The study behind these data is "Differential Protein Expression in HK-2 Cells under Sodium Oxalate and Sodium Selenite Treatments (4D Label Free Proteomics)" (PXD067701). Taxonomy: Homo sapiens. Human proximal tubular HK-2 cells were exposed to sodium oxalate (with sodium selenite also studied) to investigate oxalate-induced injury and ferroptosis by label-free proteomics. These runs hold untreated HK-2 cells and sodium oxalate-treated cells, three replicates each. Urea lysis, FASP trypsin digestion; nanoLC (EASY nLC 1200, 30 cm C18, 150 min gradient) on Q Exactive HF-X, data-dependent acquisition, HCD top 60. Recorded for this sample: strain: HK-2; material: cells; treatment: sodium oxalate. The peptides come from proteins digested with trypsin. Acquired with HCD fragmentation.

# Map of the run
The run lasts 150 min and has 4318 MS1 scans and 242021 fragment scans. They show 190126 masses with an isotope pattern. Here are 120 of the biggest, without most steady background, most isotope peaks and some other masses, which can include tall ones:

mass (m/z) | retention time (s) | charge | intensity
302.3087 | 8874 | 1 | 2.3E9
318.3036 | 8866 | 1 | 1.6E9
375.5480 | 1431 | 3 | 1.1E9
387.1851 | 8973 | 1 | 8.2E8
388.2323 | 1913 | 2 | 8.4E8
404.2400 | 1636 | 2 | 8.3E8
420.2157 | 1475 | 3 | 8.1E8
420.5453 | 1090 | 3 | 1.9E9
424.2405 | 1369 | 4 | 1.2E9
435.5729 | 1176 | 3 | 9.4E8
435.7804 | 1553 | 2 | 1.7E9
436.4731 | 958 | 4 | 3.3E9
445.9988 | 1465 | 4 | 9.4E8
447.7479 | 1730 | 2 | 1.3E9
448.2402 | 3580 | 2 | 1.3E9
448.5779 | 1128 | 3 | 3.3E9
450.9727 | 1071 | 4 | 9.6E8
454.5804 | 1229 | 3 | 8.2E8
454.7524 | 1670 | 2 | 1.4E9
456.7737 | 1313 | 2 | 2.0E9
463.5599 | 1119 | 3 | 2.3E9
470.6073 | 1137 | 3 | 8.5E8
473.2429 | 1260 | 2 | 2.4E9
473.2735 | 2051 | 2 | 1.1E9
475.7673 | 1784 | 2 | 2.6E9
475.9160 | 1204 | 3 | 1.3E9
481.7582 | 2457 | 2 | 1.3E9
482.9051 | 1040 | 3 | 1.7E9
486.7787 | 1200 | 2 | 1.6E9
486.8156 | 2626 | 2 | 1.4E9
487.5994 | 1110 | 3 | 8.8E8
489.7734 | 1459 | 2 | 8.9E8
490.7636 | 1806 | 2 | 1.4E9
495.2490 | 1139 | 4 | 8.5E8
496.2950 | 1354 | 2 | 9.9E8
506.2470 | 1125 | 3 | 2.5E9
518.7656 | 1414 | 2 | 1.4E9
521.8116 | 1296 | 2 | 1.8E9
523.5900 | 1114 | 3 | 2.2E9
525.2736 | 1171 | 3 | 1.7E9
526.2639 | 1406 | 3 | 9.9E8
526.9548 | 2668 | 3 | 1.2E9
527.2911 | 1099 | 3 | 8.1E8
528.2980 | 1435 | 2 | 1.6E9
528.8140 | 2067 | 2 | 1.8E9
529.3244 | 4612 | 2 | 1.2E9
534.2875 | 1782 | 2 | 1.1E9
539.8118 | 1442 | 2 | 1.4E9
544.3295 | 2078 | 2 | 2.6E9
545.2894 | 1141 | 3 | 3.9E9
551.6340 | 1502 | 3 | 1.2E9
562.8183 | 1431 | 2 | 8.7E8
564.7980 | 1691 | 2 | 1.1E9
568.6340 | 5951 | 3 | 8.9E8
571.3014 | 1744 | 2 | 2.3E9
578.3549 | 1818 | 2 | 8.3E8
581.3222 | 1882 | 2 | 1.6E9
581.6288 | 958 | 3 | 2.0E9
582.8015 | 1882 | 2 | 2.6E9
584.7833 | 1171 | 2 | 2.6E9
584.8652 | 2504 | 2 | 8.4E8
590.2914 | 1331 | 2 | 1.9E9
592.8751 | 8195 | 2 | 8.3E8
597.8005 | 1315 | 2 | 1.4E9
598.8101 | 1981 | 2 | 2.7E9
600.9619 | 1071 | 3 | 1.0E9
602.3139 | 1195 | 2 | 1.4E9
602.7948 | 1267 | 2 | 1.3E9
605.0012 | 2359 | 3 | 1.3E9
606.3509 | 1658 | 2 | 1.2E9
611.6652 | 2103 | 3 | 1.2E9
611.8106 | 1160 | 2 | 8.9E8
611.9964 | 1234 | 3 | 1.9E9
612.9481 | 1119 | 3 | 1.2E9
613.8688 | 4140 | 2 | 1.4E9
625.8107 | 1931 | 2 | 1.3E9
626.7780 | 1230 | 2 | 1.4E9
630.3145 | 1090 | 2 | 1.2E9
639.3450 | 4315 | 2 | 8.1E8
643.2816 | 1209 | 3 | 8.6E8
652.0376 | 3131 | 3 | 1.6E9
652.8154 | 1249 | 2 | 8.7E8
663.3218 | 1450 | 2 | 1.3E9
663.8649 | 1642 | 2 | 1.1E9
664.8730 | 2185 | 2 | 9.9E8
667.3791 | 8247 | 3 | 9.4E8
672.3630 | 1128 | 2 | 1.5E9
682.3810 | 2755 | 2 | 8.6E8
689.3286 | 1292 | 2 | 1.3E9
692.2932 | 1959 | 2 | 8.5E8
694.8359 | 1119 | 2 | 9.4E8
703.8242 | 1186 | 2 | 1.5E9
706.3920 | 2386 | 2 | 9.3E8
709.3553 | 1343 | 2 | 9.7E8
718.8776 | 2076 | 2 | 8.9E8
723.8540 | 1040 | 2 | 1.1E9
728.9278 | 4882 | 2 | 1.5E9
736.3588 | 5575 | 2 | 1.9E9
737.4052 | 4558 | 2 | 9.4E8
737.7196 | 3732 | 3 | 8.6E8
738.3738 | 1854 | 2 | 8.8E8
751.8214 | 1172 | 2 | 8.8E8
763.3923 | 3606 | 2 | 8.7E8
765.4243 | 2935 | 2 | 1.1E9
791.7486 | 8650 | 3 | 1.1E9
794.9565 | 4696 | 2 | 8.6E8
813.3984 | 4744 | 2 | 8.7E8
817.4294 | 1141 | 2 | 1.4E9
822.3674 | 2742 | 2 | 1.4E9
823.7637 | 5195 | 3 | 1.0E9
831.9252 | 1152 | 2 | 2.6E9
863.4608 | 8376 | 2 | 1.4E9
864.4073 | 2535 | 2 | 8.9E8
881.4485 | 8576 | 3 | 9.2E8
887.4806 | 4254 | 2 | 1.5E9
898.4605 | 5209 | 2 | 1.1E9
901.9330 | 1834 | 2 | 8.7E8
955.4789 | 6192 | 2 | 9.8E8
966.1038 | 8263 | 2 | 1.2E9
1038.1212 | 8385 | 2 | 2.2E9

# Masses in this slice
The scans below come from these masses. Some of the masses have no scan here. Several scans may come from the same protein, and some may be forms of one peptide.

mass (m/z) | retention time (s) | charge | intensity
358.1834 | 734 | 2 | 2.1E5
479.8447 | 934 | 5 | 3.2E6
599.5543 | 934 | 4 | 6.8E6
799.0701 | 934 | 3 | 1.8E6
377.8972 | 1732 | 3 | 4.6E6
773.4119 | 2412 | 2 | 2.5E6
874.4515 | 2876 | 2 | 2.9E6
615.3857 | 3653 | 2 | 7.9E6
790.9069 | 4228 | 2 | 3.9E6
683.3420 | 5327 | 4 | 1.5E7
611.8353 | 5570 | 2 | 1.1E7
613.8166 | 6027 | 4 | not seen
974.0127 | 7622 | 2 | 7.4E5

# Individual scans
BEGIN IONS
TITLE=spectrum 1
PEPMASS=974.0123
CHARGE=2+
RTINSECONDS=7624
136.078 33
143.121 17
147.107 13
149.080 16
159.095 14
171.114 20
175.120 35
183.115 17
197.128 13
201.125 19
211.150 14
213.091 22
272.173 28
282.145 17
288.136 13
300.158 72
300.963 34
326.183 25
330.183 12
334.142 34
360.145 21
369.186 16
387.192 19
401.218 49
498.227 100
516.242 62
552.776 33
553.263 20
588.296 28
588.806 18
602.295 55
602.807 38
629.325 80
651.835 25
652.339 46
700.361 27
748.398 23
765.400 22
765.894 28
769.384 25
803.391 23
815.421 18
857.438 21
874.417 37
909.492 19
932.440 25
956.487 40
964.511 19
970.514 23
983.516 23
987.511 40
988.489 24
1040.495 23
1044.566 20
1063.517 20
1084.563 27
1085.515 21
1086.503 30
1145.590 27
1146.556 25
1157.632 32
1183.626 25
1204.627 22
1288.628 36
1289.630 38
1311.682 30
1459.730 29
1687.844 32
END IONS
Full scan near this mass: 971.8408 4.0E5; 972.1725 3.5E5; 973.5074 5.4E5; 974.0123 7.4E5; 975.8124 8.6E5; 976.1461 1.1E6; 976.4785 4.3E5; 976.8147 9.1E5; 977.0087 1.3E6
Rank 1: YPDLFQVNLEVEVEPR
Match confidence: 99%
Fragment annotation: y_1 = 175.12 | y_2 = 272.17 | y_3 = 401.22 | y_5 = 629.33 | y_7 = 857.44 | y_8 = 970.51 | y_9 = 1084.56 | y_10 = 1183.63 | y_11 = 1311.68 | Y immonium = 136.08

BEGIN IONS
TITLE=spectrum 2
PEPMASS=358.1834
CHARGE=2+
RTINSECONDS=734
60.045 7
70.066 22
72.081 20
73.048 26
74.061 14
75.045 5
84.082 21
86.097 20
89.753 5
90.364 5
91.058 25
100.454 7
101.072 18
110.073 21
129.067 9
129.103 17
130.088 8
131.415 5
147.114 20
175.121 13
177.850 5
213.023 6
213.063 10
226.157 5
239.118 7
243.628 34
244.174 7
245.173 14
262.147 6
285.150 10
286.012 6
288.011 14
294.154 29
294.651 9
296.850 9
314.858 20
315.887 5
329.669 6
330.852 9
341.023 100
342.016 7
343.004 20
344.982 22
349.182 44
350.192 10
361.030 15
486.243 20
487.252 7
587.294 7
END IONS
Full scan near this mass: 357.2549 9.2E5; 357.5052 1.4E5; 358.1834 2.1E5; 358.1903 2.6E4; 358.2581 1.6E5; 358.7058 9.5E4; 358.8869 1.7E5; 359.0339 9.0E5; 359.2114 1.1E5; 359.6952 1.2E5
Rank 1: GATHSSR
Match confidence: 99%
Fragment annotation: y_1 = 175.12 | y_2 = 262.15 | y_3 = 349.18 | y_4 = 486.24 | y_4(2+) = 243.63 | y_5 = 587.29 | y_5(2+) = 294.15 | y_6(2+) = 329.67 | b_2 = 129.07 | y_5-H2O(2+) = 285.15 | a_2 = 101.07 | S immonium = 60.05 | T immonium = 74.06 | H immonium = 110.07

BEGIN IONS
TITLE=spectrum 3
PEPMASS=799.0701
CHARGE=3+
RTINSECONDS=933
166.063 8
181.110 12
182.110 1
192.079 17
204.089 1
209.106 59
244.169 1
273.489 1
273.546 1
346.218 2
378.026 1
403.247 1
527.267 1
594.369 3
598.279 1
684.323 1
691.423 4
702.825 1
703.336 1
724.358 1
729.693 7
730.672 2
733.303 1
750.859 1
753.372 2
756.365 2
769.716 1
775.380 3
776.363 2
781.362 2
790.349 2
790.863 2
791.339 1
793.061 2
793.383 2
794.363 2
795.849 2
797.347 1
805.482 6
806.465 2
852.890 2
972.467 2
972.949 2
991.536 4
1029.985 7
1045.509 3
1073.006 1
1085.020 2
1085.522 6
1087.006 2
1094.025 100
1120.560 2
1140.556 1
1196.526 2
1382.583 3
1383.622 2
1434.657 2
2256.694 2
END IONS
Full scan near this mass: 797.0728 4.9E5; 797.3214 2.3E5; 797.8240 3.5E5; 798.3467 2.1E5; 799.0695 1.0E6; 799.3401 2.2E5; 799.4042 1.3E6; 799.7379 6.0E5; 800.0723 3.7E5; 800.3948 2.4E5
Rank 1: AHPC(cam)LRPEGEQEGEGGPPPRPK
Match confidence: 90%
Fragment annotation: y_2 = 244.17 | y_5 = 594.37 | y_6 = 691.42 | y_6(2+) = 346.22 | y_8 = 805.48 | y_10 = 991.54 | y_11 = 1120.56 | y_19(2+) = 1045.51 | y_20(2+) = 1094.03 | y_20(3+) = 729.69 | y_21(3+) = 775.38 | b_2 = 209.11 | b_12(2+) = 702.83 | b_14(2+) = 795.85 | b_16(2+) = 852.89 | y_20-H2O(2+) = 1085.02 | y_20-NH3(2+) = 1085.52 | a_2 = 181.11 | p-H2O(3+) = 793.06 | p-NH3(3+) = 793.38 | int. PC(cam)LRPE = 753.37

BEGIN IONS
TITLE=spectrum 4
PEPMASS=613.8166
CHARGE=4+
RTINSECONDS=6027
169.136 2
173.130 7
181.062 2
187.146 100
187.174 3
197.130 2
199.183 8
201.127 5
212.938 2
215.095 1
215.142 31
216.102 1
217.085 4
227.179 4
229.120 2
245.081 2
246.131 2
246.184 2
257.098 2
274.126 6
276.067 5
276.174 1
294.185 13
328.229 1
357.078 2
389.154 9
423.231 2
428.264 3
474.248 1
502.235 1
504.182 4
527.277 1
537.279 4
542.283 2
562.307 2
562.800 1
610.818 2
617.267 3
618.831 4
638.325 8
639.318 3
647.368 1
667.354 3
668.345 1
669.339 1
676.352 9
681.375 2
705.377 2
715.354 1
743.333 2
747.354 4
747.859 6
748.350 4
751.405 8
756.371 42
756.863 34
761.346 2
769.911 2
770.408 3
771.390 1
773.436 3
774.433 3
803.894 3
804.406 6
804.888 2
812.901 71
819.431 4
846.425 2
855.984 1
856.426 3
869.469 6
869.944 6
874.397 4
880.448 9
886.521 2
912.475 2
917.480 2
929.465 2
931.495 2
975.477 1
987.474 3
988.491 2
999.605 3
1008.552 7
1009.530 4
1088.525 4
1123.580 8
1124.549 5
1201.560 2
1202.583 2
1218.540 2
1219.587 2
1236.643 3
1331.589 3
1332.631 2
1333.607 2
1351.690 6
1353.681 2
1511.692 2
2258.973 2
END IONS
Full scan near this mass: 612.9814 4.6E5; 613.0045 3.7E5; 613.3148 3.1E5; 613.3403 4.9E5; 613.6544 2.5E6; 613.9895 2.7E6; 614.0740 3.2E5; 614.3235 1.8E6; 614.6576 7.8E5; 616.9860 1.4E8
Rank 1: ESENSAQKLMHLVVESFPSYR selected as M+1
Match confidence: 40%
Next best: something unlisted, probability 60%
Fragment annotation: y_5 = 669.34 | y_6 = 756.37 | y_9(2+) = 542.28 | y_11(2+) = 667.35 | y_15(2+) = 917.48 | y_18(4+) = 527.28 | b_2 = 217.09 | b_8 = 874.40 | b_9 = 987.47 | b_18(3+) = 676.35

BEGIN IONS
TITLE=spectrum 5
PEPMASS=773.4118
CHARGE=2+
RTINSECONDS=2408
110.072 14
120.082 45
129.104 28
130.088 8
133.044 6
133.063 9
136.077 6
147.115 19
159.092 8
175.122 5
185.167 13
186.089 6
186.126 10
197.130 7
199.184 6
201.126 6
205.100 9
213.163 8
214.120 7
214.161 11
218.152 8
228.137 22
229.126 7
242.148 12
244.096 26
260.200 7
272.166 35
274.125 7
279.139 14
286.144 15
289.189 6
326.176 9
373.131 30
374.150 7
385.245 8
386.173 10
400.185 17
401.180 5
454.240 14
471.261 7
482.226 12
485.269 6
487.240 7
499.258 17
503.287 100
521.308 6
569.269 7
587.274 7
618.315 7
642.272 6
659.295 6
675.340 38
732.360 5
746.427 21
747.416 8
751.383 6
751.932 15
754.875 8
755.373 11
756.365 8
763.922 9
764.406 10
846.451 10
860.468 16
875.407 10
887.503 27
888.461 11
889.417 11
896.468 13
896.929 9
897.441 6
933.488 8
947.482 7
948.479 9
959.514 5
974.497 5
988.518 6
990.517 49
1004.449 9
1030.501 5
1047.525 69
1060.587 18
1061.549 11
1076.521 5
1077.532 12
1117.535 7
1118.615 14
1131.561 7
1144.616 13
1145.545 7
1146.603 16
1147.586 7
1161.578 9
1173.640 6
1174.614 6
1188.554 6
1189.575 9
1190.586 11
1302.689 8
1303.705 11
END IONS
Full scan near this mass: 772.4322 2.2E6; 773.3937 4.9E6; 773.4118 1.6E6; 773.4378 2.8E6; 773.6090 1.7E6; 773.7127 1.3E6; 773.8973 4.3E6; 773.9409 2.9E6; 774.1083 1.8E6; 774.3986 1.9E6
Rank 1: DQEITVNPQFVQK
Match confidence: 99%
Fragment annotation: y_1 = 147.12 | y_4 = 521.31 | y_6 = 746.43 | y_7 = 860.47 | y_8 = 959.51 | y_9 = 1060.59 | y_10 = 1173.64 | y_11 = 1302.69 | b_2 = 244.10 | b_3 = 373.13 | b_5 = 587.27 | b_8 = 897.44 | y_1-H2O = 129.10 | y_1-NH3 = 130.09 | b_5-H2O = 569.27 | p-H2O(2+) = 764.41 | F immonium = 120.08

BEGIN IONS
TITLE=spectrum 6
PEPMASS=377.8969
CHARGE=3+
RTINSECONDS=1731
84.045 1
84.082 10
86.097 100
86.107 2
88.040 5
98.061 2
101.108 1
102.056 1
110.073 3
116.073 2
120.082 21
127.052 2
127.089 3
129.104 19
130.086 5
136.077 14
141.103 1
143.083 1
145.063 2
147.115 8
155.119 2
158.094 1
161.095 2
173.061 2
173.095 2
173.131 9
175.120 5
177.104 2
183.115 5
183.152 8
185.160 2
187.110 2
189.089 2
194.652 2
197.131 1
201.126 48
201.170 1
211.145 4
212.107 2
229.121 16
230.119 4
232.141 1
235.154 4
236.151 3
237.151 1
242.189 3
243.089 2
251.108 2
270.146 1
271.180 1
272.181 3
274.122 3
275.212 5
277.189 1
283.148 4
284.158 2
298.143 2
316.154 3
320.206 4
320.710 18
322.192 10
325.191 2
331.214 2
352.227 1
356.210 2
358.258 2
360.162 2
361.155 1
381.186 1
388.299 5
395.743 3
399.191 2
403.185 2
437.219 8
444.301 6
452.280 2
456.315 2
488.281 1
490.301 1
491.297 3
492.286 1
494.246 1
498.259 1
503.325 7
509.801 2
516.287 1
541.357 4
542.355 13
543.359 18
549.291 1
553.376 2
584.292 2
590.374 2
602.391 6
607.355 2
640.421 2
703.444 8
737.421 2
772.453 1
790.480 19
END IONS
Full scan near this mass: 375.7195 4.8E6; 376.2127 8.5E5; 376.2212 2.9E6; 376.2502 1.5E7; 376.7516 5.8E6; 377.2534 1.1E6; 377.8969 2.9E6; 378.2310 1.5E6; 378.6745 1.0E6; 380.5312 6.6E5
Rank 1: IDLSTVDLKK
Match confidence: 99%
Fragment annotation: y_1 = 147.12 | y_2 = 275.21 | y_3 = 388.30 | y_3(2+) = 194.65 | y_4 = 503.33 | y_5 = 602.39 | y_6 = 703.44 | y_6(2+) = 352.23 | y_7 = 790.48 | y_7(2+) = 395.74 | y_8(2+) = 452.28 | y_9(2+) = 509.80 | b_2 = 229.12 | y_1-H2O = 129.10 | y_1-NH3 = 130.09 | a_2 = 201.13 | int. ST-CO = 161.10 | int. ST = 189.09 | int. LK = 242.19 | int. DLS-H2O = 298.14 | int. DLS = 316.15 | int. STVD = 403.19 | K-NH3 immonium = 84.08 | L/I immonium = 86.10 | D immonium = 88.04 | K immonium = 101.11

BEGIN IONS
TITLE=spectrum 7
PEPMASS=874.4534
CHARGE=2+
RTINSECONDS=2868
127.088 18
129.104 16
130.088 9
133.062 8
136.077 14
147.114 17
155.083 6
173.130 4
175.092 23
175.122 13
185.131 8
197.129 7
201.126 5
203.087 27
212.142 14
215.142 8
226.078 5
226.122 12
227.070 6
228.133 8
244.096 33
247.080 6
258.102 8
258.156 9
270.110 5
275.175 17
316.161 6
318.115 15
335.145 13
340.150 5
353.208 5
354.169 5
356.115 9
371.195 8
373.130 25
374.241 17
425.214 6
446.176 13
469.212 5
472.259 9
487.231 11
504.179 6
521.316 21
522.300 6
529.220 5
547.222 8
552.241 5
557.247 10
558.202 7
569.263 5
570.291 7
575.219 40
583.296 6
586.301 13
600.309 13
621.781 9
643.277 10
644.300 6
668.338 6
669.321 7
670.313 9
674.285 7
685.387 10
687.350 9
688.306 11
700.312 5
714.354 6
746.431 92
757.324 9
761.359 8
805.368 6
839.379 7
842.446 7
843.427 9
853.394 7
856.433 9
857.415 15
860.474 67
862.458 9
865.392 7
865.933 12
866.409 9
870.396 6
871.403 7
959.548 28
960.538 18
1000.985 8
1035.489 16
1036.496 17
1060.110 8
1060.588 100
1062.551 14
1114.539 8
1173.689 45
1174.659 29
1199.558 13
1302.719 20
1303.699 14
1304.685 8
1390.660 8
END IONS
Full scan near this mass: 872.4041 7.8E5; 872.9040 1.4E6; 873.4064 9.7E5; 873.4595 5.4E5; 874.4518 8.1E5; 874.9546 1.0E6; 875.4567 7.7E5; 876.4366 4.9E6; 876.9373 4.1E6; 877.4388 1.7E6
Relative to scan 5, this peptide measures about 202.08 Da heavier. Recurring here: that scan's y_1, y_4, y_6, y_7 and y_9. Moved by the same mass: scan 5's b_2 to 446.18 (b_4 here), b_3 to 575.22 (b_5 here).
Rank 1: AMDQEITVNPQFVQK
Match confidence: 99%
Fragment annotation: y_1 = 147.11 | y_2 = 275.18 | y_3 = 374.24 | y_4 = 521.32 | y_6 = 746.43 | y_7 = 860.47 | y_8 = 959.55 | y_9 = 1060.59 | y_10 = 1173.69 | y_11 = 1302.72 | b_2 = 203.09 | b_3 = 318.12 | b_4 = 446.18 | b_5 = 575.22 | b_6 = 688.31 | y_1-H2O = 129.10 | y_1-NH3 = 130.09 | b_8-NH3 = 871.40 | a_2 = 175.09 | a_5 = 547.22 | p-NH3(2+) = 865.93 | int. TV-CO = 173.13 | int. IT-H2O = 197.13 | int. TV = 201.13 | int. IT = 215.14 | int. PQ = 226.12 | int. DQ = 244.10 | int. MD = 247.08 | int. QEI = 371.20 | int. PQFV = 472.26 | int. MDQE = 504.18

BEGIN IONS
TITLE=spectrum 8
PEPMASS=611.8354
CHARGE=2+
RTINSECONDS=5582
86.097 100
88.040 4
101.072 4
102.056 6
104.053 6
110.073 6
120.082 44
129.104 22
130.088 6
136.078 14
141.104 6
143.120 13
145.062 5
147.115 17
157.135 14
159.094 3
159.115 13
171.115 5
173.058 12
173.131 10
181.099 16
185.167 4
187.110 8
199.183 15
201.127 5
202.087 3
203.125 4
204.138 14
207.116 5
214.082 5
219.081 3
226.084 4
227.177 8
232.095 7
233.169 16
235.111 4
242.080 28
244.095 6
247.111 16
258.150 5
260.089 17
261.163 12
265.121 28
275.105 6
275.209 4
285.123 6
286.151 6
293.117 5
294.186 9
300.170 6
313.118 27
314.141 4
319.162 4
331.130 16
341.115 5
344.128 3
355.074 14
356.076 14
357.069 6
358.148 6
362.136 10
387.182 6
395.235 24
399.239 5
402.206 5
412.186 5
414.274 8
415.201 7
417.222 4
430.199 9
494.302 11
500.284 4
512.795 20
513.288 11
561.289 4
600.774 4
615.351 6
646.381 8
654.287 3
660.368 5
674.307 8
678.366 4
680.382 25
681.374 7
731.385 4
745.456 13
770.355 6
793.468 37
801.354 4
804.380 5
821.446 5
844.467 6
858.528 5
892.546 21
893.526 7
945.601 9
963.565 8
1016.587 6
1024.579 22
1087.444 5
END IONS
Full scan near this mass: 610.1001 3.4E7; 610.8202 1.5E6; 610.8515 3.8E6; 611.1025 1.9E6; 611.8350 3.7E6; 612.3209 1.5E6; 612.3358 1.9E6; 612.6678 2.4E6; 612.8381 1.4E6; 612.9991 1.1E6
Rank 1: DGSAVIWVTFK
Match confidence: 99%
Fragment annotation: y_1 = 147.12 | y_2 = 294.19 | y_3 = 395.24 | y_4 = 494.30 | y_5 = 680.38 | y_6 = 793.47 | y_7 = 892.55 | y_8 = 963.57 | b_2 = 173.06 | b_3 = 260.09 | b_4 = 331.13 | b_5 = 430.20 | y_1-H2O = 129.10 | y_1-NH3 = 130.09 | b_3-H2O = 242.08 | b_4-H2O = 313.12 | b_5-H2O = 412.19 | a_1 = 88.04 | a_2 = 145.06 | a_3 = 232.10 | a_5 = 402.21 | int. AV-CO = 143.12 | int. AV = 171.12 | int. VT-CO = 173.13 | int. VT = 201.13 | int. SAV = 258.15 | L/I immonium = 86.10 | F immonium = 120.08 | W immonium = 159.09

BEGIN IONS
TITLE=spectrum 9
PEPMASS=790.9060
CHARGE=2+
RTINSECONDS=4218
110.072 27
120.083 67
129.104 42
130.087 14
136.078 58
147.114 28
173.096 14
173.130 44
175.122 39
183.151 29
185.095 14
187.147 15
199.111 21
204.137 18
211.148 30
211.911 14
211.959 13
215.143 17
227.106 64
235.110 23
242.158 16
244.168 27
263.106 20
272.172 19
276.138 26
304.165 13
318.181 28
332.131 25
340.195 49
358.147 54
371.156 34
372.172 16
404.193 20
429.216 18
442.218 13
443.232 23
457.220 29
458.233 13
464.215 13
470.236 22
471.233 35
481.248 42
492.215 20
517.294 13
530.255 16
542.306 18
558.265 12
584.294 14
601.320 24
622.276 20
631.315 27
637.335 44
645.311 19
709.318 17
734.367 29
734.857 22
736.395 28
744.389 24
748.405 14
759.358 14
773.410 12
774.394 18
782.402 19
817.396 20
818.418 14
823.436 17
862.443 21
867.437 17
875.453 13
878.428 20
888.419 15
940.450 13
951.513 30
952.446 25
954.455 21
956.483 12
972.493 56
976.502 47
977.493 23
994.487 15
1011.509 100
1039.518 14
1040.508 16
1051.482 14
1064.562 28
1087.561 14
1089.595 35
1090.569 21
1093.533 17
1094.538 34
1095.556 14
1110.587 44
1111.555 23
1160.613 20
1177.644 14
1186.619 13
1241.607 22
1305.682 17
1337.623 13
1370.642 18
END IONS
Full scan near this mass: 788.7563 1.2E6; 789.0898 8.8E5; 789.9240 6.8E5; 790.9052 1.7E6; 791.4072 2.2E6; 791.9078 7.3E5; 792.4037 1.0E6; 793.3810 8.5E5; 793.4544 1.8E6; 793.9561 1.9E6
Rank 1: LPEMVGSMVGVYNGK
Match confidence: 99%
Fragment annotation: y_1 = 147.11 | y_2 = 204.14 | y_3 = 318.18 | y_4 = 481.25 | y_6 = 637.34 | y_7 = 736.40 | y_8 = 867.44 | y_9 = 954.46 | y_10 = 1011.51 | y_11 = 1110.59 | y_12 = 1241.61 | y_13 = 1370.64 | y_14(2+) = 734.37 | b_2 = 211.15 | b_3 = 340.20 | b_4 = 471.23 | y_1-H2O = 129.10 | y_1-NH3 = 130.09 | y_4-NH3 = 464.22 | y_10-NH3 = 994.49 | y_11-NH3 = 1093.53 | a_2 = 183.15 | p-NH3(2+) = 782.40 | int. PEM = 358.15 | Y immonium = 136.08

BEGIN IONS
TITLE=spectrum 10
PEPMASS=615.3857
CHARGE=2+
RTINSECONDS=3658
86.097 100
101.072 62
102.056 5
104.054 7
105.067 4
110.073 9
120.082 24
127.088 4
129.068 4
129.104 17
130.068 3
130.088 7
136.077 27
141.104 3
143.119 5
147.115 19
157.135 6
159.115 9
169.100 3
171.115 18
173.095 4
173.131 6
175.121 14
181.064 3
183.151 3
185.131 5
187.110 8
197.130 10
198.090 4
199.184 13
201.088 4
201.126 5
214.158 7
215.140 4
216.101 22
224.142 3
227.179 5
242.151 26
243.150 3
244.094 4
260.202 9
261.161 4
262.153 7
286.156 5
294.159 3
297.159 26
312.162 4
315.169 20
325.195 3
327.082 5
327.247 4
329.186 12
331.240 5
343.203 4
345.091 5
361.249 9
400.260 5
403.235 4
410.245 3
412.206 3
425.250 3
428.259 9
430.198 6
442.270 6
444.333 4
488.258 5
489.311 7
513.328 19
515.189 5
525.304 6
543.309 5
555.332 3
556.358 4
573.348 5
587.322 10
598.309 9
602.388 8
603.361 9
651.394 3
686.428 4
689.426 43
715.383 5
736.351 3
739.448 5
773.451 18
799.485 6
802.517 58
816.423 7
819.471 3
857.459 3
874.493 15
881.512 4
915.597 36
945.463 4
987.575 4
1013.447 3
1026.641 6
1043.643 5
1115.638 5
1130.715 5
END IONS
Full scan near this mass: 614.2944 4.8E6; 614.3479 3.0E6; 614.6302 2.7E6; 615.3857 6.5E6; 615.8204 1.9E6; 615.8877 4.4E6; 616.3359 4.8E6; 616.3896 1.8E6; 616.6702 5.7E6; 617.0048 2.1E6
Rank 1: VSQIISLQTLK
Match confidence: 99%
Fragment annotation: y_1 = 147.12 | y_2 = 260.20 | y_3 = 361.25 | y_4 = 489.31 | y_5 = 602.39 | y_6 = 689.43 | y_7 = 802.52 | y_8 = 915.60 | y_9 = 1043.64 | b_2 = 187.11 | b_3 = 315.17 | b_4 = 428.26 | y_1-H2O = 129.10 | y_1-NH3 = 130.09 | y_9-NH3 = 1026.64 | y_9-H2O(2+) = 513.33 | b_2-H2O = 169.10 | b_3-H2O = 297.16 | b_4-H2O = 410.25 | a_2 = 159.12 | a_4 = 400.26 | int. IS-CO = 173.13 | int. TL-H2O = 197.13 | int. SQ-H2O = 198.09 | int. II-CO = 199.18 | int. IS = 201.13 | int. QI-CO = 214.16 | int. TL = 215.14 | int. SQ = 216.10 | int. II = 227.18 | int. QI = 242.15 | int. SQI = 329.19 | int. LQT = 343.20 | int. SQII = 442.27 | L/I immonium = 86.10 | Q immonium = 101.07

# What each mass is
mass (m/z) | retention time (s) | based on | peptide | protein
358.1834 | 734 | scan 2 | GATHSSR | RPS15 (or a close relative)
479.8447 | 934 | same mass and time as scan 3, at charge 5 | AHPC(cam)LRPEGEQEGEGGPPPRPK | ZNF579
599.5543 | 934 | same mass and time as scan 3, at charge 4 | AHPC(cam)LRPEGEQEGEGGPPPRPK | ZNF579
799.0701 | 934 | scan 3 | AHPC(cam)LRPEGEQEGEGGPPPRPK | ZNF579
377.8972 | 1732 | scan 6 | IDLSTVDLKK | MANF
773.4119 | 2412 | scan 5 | DQEITVNPQFVQK | COPS3
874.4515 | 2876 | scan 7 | AMDQEITVNPQFVQK | COPS3
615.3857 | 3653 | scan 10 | VSQIISLQTLK | RSL1D1
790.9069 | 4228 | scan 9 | LPEMVGSMVGVYNGK | RPS15
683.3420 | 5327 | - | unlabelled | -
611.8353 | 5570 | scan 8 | DGSAVIWVTFK | COTL1
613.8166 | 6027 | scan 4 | ESENSAQKLMHLVVESFPSYR selected as M+1 (only a guess) | QNG1, if the peptide is right
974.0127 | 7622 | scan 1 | YPDLFQVNLEVEVEPR | GAK

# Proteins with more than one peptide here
- Scans 2 and 9: 2 peptides of Small ribosomal subunit protein uS19 (RPS15, P62841). These scans cover residues 86-100 and 134-140 of its 145 residues. 1 of the peptides could also come from a close relative.
- Scans 5 and 7: 2 peptides of COP9 signalosome complex subunit 3 (COPS3, Q9UNS2). These scans cover residues 392-406 of its 423 residues.